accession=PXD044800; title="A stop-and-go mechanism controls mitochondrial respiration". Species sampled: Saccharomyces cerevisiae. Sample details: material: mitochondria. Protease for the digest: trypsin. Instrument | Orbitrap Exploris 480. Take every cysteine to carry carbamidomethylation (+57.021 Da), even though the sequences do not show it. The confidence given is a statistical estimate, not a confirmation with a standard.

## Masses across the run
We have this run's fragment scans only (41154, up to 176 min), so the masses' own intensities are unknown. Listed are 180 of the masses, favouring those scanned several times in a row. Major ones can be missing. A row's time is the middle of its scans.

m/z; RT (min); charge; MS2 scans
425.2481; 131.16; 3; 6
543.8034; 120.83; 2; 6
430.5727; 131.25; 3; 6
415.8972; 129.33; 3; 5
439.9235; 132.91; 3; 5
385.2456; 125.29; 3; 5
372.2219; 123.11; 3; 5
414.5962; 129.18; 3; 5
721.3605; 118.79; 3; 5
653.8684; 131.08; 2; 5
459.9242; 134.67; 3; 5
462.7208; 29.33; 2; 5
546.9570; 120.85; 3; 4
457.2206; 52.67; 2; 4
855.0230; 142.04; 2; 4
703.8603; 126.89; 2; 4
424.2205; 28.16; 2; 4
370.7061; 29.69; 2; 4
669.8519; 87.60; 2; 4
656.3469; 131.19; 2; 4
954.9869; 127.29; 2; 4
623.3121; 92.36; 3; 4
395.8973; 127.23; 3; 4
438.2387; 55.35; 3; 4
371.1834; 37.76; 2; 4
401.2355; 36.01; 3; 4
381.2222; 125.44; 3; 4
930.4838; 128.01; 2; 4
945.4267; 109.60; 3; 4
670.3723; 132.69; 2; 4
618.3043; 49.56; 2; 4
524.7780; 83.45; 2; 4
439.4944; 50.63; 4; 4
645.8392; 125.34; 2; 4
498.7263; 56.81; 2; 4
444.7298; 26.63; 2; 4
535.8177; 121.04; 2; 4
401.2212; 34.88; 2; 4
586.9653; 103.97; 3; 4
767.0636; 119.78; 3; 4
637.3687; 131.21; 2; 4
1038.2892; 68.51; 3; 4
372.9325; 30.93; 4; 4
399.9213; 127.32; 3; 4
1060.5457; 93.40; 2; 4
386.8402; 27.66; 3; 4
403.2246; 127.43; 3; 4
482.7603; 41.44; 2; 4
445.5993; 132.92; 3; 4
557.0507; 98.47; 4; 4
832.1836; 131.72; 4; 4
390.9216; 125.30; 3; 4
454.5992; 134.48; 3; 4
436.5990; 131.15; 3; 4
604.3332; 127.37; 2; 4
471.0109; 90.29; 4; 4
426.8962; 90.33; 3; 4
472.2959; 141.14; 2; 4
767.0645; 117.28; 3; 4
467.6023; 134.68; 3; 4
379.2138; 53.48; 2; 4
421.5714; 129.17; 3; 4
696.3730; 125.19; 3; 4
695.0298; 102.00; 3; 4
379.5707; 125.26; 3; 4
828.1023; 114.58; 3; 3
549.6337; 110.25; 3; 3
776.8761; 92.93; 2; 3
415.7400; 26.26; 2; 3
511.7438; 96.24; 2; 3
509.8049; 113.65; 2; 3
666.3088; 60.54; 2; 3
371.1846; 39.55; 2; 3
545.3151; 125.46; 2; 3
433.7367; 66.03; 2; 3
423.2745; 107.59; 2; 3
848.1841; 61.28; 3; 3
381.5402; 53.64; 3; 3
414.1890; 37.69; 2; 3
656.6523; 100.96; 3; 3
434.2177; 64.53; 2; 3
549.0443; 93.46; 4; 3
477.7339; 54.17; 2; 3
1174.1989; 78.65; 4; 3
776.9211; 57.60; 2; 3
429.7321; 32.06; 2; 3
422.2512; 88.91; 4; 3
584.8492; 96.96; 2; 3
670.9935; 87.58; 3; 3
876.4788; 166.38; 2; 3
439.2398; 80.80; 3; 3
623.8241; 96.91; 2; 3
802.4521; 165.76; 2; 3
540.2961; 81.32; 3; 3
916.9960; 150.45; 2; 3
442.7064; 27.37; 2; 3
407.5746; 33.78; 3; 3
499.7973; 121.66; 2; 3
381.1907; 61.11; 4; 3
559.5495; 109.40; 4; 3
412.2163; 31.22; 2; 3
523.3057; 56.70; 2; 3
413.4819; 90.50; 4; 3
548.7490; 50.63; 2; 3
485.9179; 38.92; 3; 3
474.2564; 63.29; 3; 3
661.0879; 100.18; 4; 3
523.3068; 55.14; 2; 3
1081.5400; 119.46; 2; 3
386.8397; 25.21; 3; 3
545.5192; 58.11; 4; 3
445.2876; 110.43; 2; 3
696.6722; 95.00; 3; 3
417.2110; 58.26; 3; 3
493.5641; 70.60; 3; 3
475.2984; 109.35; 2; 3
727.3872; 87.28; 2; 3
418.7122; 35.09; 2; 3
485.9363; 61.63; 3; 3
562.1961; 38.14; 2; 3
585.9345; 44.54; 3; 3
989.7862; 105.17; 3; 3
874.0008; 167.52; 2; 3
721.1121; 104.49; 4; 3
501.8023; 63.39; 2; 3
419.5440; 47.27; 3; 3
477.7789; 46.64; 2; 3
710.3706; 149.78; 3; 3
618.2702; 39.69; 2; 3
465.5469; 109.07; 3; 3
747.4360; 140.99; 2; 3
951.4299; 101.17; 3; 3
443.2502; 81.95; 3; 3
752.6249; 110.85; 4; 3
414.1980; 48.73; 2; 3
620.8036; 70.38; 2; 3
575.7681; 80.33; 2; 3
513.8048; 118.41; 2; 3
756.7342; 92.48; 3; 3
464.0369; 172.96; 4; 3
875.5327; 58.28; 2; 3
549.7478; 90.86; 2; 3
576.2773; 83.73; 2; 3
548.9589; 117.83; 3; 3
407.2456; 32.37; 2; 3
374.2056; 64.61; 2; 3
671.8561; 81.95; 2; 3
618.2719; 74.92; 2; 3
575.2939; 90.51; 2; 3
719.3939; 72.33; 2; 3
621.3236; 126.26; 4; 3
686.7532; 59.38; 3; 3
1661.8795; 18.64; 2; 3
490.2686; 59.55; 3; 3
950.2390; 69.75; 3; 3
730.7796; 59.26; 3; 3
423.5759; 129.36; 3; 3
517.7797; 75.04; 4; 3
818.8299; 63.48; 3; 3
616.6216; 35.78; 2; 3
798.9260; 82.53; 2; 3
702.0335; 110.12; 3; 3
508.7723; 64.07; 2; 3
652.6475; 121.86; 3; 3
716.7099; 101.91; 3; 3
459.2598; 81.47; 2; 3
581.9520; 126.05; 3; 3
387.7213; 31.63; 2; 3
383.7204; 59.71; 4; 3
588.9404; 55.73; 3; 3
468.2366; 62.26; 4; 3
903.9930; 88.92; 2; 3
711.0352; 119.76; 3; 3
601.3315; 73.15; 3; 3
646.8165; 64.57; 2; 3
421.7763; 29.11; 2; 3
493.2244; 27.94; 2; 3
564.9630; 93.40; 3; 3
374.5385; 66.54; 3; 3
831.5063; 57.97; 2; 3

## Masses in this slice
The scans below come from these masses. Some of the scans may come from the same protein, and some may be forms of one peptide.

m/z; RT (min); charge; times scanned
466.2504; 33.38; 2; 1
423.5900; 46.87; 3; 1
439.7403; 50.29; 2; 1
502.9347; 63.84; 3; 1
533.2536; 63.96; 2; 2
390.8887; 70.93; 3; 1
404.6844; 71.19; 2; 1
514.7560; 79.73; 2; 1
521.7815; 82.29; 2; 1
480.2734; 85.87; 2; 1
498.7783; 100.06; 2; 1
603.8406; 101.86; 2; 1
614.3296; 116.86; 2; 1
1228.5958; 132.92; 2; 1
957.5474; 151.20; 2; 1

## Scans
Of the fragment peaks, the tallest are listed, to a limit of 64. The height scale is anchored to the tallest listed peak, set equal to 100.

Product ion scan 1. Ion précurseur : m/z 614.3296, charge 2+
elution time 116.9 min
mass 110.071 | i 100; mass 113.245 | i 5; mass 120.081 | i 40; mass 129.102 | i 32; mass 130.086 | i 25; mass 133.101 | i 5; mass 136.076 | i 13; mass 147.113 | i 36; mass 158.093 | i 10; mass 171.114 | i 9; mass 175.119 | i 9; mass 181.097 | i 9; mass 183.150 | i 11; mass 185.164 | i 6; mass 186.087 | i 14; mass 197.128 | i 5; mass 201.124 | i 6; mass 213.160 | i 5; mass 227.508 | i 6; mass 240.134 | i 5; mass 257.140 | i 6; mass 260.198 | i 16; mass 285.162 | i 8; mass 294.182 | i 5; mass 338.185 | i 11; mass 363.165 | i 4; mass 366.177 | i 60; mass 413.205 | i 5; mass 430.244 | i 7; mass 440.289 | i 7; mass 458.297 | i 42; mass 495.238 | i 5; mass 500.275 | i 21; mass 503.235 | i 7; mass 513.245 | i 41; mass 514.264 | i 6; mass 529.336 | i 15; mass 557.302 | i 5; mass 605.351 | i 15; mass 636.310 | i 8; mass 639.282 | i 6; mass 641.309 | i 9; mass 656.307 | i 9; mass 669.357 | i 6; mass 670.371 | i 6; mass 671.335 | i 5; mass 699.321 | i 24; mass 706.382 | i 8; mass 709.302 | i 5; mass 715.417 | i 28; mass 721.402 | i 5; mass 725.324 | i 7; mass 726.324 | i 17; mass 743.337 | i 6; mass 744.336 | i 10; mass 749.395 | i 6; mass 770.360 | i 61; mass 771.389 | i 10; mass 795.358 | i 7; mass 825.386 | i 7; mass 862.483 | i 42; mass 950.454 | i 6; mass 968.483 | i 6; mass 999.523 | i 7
Assignment: (fo)-TVHFWAPTLK
ID confidence: probable, 85%
Interpreted peaks:
- imm(H), 110.071
- imm(F), 120.081
- y1-H2O, 129.102
- y1-NH3, 130.086
- y1, 147.113
- a2, 201.124
- y2, 260.198
- a3, 338.185
- b3, 366.177
- y4-H2O, 440.289
- y4, 458.297
- b4-H2O, 495.238
- y8^2+, 500.275
- b4, 513.245
- y5, 529.336
- b5, 699.321
- y6, 715.417
- b6, 770.360
- y7, 862.483
- b8-H2O, 950.454

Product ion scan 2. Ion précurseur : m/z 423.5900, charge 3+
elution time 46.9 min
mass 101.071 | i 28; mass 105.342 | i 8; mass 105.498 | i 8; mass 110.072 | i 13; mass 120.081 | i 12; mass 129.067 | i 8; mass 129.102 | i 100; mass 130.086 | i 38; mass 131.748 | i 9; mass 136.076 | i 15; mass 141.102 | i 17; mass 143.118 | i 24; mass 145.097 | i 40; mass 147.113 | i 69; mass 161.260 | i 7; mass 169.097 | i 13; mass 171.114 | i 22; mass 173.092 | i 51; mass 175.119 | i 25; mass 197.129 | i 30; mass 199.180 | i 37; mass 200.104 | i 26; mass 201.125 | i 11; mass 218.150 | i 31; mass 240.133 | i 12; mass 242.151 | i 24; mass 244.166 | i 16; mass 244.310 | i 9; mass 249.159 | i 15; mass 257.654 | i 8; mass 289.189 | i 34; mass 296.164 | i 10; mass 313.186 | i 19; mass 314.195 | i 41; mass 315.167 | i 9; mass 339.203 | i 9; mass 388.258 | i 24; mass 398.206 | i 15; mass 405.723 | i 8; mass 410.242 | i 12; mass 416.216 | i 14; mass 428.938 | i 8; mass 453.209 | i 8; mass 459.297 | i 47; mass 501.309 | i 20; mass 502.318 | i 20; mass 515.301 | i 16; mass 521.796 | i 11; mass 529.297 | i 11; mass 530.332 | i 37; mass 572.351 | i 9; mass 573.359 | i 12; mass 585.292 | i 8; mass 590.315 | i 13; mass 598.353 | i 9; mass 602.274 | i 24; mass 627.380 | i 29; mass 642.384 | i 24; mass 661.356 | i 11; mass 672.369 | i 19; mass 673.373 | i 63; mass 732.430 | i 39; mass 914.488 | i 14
Assignment: IIKGETPAAVAAK
ID confidence: confident, 99%
Interpreted peaks:
- y1-H2O, 129.102
- y1-NH3, 130.086
- y3^2+, 145.097
- y1, 147.113
- a2, 199.180
- y2-NH3, 201.125
- y2, 218.150
- internal PAA, 240.133
- internal AAV, 242.151
- y3, 289.189
- b6-NH3^2+, 313.186
- y7^2+, 314.195
- internal KGE, 315.167
- internal PAAV, 339.203
- y4, 388.258
- internal PAAVA, 410.242
- internal KGET, 416.216
- y5, 459.297
- y11^2+, 521.796
- y6, 530.332
- y7, 627.380
- b6, 642.384
- y10, 914.488

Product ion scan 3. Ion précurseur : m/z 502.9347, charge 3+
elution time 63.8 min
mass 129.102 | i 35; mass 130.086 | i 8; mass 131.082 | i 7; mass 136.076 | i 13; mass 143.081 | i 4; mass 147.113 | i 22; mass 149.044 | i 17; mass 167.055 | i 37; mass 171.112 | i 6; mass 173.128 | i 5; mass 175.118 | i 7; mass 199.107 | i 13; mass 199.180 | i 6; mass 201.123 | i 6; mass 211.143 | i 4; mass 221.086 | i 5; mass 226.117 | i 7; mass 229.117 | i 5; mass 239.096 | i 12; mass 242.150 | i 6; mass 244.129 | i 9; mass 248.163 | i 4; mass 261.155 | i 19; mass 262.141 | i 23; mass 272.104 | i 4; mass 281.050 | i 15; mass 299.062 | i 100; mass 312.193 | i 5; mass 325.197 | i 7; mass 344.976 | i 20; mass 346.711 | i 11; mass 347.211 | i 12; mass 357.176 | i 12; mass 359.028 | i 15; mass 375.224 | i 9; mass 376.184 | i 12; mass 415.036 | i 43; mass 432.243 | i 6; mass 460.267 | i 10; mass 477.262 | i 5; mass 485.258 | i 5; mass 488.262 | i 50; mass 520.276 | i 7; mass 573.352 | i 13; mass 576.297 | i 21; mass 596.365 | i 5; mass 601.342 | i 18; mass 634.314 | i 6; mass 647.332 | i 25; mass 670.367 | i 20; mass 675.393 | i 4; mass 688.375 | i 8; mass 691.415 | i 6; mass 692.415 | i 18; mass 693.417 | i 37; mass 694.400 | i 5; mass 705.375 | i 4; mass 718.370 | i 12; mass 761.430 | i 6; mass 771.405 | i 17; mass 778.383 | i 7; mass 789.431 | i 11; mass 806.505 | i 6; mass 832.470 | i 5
Assignment: RPAYISTAASIDNK
ID confidence: confident, 99%
Interpreted peaks:
- y1-H2O, 129.102
- y1-NH3, 130.086
- y2^2+, 131.082
- imm(Y), 136.076
- y1, 147.113
- y2-NH3, 244.129
- y2, 261.155
- b3, 325.197
- y3, 376.184
- a4, 460.267
- b4, 488.262
- a5, 573.352
- y5, 576.297
- b5, 601.342
- y6, 647.332
- b6-H2O, 670.367
- b6, 688.375
- y7, 718.370
- a7, 761.430
- b7-H2O, 771.405
- b7, 789.431

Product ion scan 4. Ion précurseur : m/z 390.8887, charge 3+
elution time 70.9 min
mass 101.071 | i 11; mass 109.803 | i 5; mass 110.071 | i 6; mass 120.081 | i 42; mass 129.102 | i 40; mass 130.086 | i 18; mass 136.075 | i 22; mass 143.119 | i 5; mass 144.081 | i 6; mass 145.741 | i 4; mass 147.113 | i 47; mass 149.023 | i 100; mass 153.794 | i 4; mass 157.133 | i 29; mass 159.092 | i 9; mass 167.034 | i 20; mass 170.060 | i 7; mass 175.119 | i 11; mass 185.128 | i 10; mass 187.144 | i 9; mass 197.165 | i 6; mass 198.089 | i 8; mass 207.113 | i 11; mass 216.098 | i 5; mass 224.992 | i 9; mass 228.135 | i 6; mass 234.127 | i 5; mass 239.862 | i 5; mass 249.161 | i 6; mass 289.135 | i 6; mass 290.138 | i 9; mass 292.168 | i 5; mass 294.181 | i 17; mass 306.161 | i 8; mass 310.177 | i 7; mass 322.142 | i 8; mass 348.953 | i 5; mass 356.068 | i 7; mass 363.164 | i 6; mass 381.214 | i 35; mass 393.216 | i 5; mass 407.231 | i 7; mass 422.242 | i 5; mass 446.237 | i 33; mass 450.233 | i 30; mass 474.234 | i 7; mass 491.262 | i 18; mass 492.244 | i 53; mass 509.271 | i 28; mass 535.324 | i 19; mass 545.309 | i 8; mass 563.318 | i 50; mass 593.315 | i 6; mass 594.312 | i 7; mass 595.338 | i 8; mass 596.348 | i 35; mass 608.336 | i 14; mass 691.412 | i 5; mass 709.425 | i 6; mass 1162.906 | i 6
Assignment: KYTGLVQSFK
ID confidence: confident, 99%
Interpreted peaks:
- imm(Q), 101.071
- imm(F), 120.081
- y1-H2O, 129.102
- y1-NH3, 130.086
- imm(Y), 136.075
- y1, 147.113
- internal QS-H2O, 198.089
- internal QS, 216.098
- internal VQ, 228.135
- b2, 292.168
- y2, 294.181
- internal YTG, 322.142
- internal QSF, 363.164
- y3, 381.214
- b3, 393.216
- a4, 422.242
- b4, 450.233
- y4-H2O, 491.262
- y4-NH3, 492.244
- y4, 509.271
- a5, 535.324
- b5-H2O, 545.309
- b5, 563.318
- y5, 608.336

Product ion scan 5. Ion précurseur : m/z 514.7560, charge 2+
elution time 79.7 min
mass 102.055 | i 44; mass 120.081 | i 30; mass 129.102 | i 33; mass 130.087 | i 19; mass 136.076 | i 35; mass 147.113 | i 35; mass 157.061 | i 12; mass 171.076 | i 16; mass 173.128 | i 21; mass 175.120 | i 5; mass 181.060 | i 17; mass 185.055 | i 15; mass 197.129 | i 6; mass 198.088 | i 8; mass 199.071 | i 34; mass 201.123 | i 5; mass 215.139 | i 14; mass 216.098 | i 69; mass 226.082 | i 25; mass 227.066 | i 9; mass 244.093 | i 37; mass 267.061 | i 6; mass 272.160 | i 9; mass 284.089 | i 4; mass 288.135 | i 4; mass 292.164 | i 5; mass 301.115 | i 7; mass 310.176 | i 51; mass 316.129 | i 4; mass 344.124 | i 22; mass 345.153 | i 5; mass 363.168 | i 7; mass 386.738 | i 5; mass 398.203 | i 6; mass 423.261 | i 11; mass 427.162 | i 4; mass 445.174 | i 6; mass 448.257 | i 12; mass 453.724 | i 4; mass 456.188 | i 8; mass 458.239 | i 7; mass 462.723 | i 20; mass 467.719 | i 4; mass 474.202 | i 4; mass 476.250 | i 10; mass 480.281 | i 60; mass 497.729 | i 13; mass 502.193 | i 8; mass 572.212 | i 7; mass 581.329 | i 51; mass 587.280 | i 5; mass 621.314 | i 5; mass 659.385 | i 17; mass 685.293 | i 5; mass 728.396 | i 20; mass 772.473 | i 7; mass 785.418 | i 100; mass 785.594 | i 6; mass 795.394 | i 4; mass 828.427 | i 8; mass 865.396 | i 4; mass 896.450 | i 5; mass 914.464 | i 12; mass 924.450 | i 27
Assignment: NEGFTGLYK
ID confidence: confident, 99%
Interpreted peaks:
- imm(E), 102.055
- imm(F), 120.081
- y1-H2O, 129.102
- y1-NH3, 130.087
- imm(Y), 136.076
- y1, 147.113
- a2, 216.098
- b2-H2O, 226.082
- b2-NH3, 227.066
- b2, 244.093
- internal TGL, 272.160
- b3-NH3, 284.089
- y2-H2O, 292.164
- b3, 301.115
- y2, 310.176
- internal GFTG, 363.168
- y3, 423.261
- y4, 480.281
- y5, 581.329
- y6, 728.396
- y7, 785.418
- y8-H2O, 896.450
- y8, 914.464

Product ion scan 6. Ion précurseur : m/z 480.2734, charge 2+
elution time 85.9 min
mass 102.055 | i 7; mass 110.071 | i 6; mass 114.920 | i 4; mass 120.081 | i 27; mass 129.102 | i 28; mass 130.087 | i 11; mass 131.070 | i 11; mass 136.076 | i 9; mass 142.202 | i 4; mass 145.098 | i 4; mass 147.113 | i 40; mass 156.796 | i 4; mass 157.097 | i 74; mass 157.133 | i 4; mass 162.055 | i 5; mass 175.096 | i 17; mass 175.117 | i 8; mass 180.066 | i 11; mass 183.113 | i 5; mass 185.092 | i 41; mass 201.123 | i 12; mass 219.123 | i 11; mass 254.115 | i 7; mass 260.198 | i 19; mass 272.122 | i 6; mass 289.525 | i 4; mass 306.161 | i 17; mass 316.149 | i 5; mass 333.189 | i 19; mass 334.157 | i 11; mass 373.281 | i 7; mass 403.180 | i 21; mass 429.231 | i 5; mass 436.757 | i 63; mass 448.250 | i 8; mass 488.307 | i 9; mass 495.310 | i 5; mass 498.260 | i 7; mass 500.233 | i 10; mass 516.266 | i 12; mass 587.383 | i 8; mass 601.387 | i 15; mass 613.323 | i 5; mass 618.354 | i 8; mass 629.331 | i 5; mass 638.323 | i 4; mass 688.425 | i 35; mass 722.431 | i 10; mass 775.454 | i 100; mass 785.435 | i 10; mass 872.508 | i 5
Assignment: SPSSLDILK
ID confidence: confident, 99%
Interpreted peaks:
- y1-H2O, 129.102
- y1-NH3, 130.087
- y1, 147.113
- a2, 157.097
- internal SL-H2O, 183.113
- b2, 185.092
- internal SL, 201.123
- b3-H2O, 254.115
- y2, 260.198
- b3, 272.122
- internal SLD, 316.149
- y3, 373.281
- internal SSLD, 403.180
- internal SLDI, 429.231
- y8^2+, 436.757
- y4, 488.307
- internal PSSLD, 500.233
- y5, 601.387
- y6, 688.425
- y7, 775.454
- y8, 872.508

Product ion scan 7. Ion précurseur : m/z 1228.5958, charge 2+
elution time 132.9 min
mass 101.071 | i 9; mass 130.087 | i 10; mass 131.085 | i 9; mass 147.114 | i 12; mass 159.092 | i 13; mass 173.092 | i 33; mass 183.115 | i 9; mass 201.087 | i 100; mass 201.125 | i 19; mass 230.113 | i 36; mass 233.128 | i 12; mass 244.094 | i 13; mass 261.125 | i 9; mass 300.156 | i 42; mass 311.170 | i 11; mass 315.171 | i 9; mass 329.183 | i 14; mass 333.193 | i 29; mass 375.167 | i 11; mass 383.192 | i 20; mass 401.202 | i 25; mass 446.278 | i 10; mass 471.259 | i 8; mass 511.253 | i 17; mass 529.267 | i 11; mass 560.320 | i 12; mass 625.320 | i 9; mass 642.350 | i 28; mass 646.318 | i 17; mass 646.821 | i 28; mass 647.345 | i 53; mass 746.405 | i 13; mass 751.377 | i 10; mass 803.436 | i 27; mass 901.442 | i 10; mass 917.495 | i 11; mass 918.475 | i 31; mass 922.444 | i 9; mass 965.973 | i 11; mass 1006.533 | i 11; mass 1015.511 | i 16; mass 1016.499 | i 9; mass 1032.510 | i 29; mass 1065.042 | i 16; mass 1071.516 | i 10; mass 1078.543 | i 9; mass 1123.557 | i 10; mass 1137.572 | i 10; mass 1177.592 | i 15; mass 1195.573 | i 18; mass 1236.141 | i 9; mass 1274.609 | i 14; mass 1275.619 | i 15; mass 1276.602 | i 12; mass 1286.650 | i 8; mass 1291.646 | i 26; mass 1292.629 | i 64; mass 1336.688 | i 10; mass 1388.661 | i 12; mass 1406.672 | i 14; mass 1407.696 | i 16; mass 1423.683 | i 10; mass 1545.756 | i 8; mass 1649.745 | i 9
Assignment: none found

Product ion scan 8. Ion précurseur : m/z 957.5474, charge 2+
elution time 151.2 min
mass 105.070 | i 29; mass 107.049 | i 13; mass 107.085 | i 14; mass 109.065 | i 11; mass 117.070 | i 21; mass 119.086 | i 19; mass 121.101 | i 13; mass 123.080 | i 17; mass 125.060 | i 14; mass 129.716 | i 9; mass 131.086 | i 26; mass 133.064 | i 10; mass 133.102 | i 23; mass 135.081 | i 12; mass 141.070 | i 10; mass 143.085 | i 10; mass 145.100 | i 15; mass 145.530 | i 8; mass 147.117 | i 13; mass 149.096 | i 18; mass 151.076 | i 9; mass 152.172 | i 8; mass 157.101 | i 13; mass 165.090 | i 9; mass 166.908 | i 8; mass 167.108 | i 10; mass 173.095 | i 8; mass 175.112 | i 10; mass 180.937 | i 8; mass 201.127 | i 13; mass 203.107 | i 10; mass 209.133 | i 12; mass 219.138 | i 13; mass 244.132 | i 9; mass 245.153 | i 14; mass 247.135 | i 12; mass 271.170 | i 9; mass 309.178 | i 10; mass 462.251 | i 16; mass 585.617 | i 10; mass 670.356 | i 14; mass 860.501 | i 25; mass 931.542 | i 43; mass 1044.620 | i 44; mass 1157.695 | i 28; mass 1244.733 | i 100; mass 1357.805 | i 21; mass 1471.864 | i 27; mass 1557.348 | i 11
Assignment: VSGAQNLSLLATALIWTR
ID confidence: confident, 99%
Interpreted peaks:
- b3, 244.132
- y3, 462.251
- b7, 670.356
- y7, 860.501
- y8, 931.542
- y9, 1044.620
- y10, 1157.695
- y11, 1244.733
- y12, 1357.805
- y13, 1471.864

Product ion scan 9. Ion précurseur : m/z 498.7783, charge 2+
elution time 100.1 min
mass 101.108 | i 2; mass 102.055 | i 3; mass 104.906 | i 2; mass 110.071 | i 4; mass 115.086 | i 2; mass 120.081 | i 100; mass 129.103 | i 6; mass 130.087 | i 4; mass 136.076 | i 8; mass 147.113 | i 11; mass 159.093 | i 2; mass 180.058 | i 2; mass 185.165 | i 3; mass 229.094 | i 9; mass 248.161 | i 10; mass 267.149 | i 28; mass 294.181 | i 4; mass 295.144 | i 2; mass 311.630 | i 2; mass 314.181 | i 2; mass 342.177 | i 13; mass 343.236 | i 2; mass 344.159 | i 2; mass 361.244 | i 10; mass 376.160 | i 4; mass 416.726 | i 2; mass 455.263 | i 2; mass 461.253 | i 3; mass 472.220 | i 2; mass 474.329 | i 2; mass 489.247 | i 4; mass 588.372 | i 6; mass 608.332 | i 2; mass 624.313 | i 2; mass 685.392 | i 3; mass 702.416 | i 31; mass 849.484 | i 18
Assignment: FFNNILTK
ID confidence: confident, 99%
Interpreted peaks:
- imm(K), 101.108
- imm(F), 120.081
- y1-H2O, 129.103
- y1-NH3, 130.087
- y1, 147.113
- internal NN, 229.094
- y2, 248.161
- a2, 267.149
- b2, 295.144
- internal NNI, 342.177
- y3-H2O, 343.236
- y3, 361.244
- internal FNN, 376.160
- internal NNIL, 455.263
- y4, 474.329
- internal FNNI, 489.247
- y5, 588.372
- y6-NH3, 685.392
- y6, 702.416
- y7, 849.484

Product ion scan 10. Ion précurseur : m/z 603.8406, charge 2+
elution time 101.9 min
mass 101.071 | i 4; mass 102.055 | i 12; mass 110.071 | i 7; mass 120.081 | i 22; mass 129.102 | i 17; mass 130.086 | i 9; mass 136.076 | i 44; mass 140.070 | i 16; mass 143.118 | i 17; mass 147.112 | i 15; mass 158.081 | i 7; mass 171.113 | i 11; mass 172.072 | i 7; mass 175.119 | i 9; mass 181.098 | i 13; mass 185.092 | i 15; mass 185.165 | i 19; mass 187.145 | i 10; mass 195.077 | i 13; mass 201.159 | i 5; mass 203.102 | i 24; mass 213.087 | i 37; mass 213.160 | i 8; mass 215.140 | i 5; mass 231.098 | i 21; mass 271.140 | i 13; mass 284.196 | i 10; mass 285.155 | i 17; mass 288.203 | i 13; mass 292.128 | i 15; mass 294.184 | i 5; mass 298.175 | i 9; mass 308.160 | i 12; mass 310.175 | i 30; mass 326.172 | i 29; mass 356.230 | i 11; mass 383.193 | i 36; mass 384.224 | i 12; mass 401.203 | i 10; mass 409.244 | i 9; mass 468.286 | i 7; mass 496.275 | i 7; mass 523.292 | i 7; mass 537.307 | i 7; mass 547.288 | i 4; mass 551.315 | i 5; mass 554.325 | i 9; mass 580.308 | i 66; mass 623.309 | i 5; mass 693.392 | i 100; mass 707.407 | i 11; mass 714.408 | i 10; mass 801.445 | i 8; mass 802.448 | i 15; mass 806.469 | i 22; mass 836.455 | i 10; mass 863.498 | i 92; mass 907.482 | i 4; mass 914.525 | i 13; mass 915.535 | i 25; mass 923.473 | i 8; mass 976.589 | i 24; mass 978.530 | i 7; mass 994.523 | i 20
Assignment: ETLGIIGNVYK
ID confidence: confident, 99%
Interpreted peaks:
- a1, 102.055
- y1-H2O, 129.102
- y1-NH3, 130.086
- imm(Y), 136.076
- internal LG-CO, 143.118
- y1, 147.112
- internal LG, 171.113
- internal GN, 172.072
- internal TL-CO, 187.145
- a2, 203.102
- b2-H2O, 213.087
- internal TL, 215.140
- b2, 231.098
- internal GNV, 271.140
- internal LGI, 284.196
- internal IGN, 285.155
- y2, 310.175
- b3-H2O, 326.172
- b4-H2O, 383.193
- internal IGNV, 384.224
- b4, 401.203
- y3, 409.244
- b5-H2O, 496.275
- y4, 523.292
- y5, 580.308
- y6, 693.392
- y7, 806.469
- y8, 863.498
- y9, 976.589

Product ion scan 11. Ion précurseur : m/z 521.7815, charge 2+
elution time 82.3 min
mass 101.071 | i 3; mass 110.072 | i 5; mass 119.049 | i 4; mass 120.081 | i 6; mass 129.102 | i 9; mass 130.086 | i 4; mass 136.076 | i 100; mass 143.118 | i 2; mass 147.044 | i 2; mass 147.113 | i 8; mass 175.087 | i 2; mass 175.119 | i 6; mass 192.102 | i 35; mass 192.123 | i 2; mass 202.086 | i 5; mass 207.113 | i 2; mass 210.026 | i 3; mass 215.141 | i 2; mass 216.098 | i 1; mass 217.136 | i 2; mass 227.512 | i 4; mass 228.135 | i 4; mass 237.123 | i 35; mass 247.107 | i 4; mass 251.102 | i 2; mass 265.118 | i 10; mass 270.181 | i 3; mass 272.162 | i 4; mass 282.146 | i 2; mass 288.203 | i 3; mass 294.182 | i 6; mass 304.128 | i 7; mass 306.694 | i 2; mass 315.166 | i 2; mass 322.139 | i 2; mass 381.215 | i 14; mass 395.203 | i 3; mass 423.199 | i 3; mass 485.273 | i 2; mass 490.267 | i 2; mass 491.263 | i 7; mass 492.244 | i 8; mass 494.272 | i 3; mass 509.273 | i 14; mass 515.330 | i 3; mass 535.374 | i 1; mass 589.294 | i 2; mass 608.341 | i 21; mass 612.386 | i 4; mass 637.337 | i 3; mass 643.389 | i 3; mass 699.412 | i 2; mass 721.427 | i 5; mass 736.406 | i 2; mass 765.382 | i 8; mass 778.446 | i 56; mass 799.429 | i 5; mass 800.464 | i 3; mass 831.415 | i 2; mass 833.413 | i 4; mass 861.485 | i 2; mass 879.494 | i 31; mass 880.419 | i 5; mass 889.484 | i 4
Compared with scan 4, this peptide measures about 128.10 Da lighter. Shared peaks include that scan's y1, y2, y3, y4 and y5. Moved by the same mass: scan 4's b3 to 265.118 (b2 here), b4 to 322.139 (b3 here).
Assignment: YTGLVQSFK
ID confidence: confident, 99%
Interpreted peaks:
- imm(Q), 101.071
- imm(F), 120.081
- y1-H2O, 129.102
- y1-NH3, 130.086
- imm(Y), 136.076
- y1, 147.113
- internal QS, 216.098
- internal VQ, 228.135
- a2, 237.123
- b2-H2O, 247.107
- b2, 265.118
- internal GLV, 270.181
- internal TGL, 272.162
- y2, 294.182
- b3-H2O, 304.128
- internal VQS, 315.166
- b3, 322.139
- y3, 381.215
- y4-H2O, 491.263
- y4-NH3, 492.244
- y4, 509.273
- y5, 608.341
- y6, 721.427
- y7, 778.446
- y8-H2O, 861.485
- y8, 879.494

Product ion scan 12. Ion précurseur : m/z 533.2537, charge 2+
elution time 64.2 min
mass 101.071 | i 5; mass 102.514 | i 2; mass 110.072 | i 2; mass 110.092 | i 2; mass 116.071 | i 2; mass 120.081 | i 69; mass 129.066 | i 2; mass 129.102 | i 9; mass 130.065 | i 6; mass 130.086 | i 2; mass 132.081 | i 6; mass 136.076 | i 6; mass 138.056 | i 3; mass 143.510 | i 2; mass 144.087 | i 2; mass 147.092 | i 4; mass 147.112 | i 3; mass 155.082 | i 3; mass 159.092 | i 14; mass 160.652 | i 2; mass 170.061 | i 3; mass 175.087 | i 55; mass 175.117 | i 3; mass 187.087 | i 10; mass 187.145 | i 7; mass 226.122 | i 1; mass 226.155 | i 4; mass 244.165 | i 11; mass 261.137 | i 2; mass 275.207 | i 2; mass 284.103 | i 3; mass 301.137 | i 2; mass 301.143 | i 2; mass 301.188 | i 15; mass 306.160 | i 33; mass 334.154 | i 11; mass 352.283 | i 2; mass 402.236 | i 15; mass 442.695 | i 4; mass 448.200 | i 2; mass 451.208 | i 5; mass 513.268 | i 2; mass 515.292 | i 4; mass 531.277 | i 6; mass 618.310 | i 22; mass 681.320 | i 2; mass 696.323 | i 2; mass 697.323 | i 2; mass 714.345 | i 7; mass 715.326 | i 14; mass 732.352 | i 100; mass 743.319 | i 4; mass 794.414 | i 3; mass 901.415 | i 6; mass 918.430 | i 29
Assignment: FWNSETGPK
ID confidence: confident, 99%
Interpreted peaks:
- imm(F), 120.081
- y1-H2O, 129.102
- y1-NH3, 130.086
- y1, 147.112
- internal GP, 155.082
- imm(W), 159.092
- y2-H2O, 226.155
- y2, 244.165
- y6-NH3^2+, 301.143
- y3, 301.188
- a2, 306.160
- b2, 334.154
- y4, 402.236
- b3, 448.200
- y8-NH3^2+, 451.208
- y5-H2O, 513.268
- y5, 531.277
- y6, 618.310
- y7-H2O, 714.345
- y7-NH3, 715.326
- y7, 732.352
- y8-NH3, 901.415
- y8, 918.430

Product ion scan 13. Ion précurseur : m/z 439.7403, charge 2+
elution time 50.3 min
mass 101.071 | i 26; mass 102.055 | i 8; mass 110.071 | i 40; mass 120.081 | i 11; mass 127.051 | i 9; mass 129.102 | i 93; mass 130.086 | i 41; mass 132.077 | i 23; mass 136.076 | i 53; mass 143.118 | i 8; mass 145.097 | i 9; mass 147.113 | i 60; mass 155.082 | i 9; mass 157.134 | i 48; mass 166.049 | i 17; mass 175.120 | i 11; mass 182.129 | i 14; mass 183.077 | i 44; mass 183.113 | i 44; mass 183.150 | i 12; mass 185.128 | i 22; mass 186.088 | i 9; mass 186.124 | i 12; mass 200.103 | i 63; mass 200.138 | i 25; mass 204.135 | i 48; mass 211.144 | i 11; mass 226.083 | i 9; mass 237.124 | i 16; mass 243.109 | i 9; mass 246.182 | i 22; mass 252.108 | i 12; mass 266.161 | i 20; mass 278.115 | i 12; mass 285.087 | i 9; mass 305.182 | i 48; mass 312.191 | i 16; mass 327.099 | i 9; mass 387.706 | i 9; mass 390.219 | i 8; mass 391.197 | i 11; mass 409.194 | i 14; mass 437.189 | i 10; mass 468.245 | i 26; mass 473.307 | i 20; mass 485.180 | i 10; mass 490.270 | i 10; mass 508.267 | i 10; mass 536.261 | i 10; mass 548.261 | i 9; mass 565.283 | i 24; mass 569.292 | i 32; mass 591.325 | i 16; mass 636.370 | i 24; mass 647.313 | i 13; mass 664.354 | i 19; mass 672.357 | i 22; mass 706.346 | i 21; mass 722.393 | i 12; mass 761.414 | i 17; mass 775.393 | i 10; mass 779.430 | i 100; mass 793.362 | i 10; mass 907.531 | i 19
Assignment: NQYNIVK
ID confidence: probable, 85%
Interpreted peaks:
- imm(Q), 101.071
- y1-H2O, 129.102
- y1-NH3, 130.086
- imm(Y), 136.076
- y1, 147.113
- b2-NH3, 226.083
- b2, 243.109
- y2, 246.182
- y4, 473.307
- y5, 636.370
Likely co-fragmented peptide: IAQVANNHKPLTYTGK (4+, m/z 439.49): b2 185.128, y2 204.135, y3 305.182, y4 468.245, y5 569.292, y7 779.430, y8 907.531

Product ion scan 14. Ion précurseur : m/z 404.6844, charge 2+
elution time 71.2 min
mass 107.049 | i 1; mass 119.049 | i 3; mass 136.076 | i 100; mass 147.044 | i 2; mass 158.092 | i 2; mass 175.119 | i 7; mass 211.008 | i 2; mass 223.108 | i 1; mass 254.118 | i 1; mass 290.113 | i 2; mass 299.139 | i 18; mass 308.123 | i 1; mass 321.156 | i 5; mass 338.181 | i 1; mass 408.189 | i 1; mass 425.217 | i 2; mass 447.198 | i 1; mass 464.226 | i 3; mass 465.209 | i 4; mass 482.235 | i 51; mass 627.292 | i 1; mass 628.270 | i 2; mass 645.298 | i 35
Assignment: no reliable match

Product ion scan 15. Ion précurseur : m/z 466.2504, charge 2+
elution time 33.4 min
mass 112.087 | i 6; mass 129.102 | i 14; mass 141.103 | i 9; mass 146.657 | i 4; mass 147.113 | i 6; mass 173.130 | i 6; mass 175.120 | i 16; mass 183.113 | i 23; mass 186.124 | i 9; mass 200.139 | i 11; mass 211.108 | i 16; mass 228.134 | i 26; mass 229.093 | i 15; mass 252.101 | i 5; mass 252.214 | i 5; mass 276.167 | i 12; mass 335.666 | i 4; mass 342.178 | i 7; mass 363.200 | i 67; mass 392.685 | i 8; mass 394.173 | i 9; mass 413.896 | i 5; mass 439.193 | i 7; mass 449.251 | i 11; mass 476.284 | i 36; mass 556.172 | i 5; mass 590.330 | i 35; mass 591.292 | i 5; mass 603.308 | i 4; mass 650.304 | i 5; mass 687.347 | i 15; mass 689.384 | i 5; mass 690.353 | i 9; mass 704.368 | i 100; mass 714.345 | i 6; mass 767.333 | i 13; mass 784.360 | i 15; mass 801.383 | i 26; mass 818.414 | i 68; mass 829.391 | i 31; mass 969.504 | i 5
Assignment: LNNNISTR
ID confidence: confident, 99%
Interpreted peaks:
- imm(R-NH3), 112.087
- y1, 175.120
- a2, 200.139
- b2-NH3, 211.108
- b2, 228.134
- internal NN, 229.093
- y2, 276.167
- b3, 342.178
- y3, 363.200
- b4-NH3, 439.193
- y4, 476.284
- y5, 590.330
- y6-NH3, 687.347
- y6, 704.368
- y7-NH3, 801.383
- y7, 818.414

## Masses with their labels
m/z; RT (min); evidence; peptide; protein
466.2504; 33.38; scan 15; LNNNISTR; PET111
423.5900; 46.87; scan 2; IIKGETPAAVAAK; MPC3
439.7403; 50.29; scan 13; NQYNIVK; PET111
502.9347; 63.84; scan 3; RPAYISTAASIDNK; PET111
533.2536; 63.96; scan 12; FWNSETGPK; MPC3
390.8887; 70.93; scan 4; KYTGLVQSFK; RIM2
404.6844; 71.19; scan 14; unassigned; -
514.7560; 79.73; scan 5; NEGFTGLYK; RIM2
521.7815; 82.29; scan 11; YTGLVQSFK; RIM2
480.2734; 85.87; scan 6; SPSSLDILK; PET111
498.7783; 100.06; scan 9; FFNNILTK; CLD1
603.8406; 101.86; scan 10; ETLGIIGNVYK; RIM2
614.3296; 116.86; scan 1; (fo)-TVHFWAPTLK; MPC3 (or a close relative)
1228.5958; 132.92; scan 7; unassigned; -
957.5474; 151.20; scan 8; VSGAQNLSLLATALIWTR; MPC3

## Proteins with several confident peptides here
- Scans 1, 2, 8 and 12: 4 peptides of Mitochondrial pyruvate carrier 3 (MPC3, P53311). These scans cover residues 13-31, 49-66 and 114-126 of its 146 residues. 1 of the peptides could also come from a close relative.
- Scans 3, 6, 13 and 15: 4 peptides of Protein PET111, mitochondrial (PET111, P08468). These scans cover residues 80-95, 364-371 and 725-738 of its 800 residues.
- Scans 4, 5, 10 and 11: 4 peptides of Mitochondrial pyrimidine nucleotide transporter RIM2 (RIM2, P38127). These scans cover residues 118-128, 229-237 and 327-336 of its 377 residues.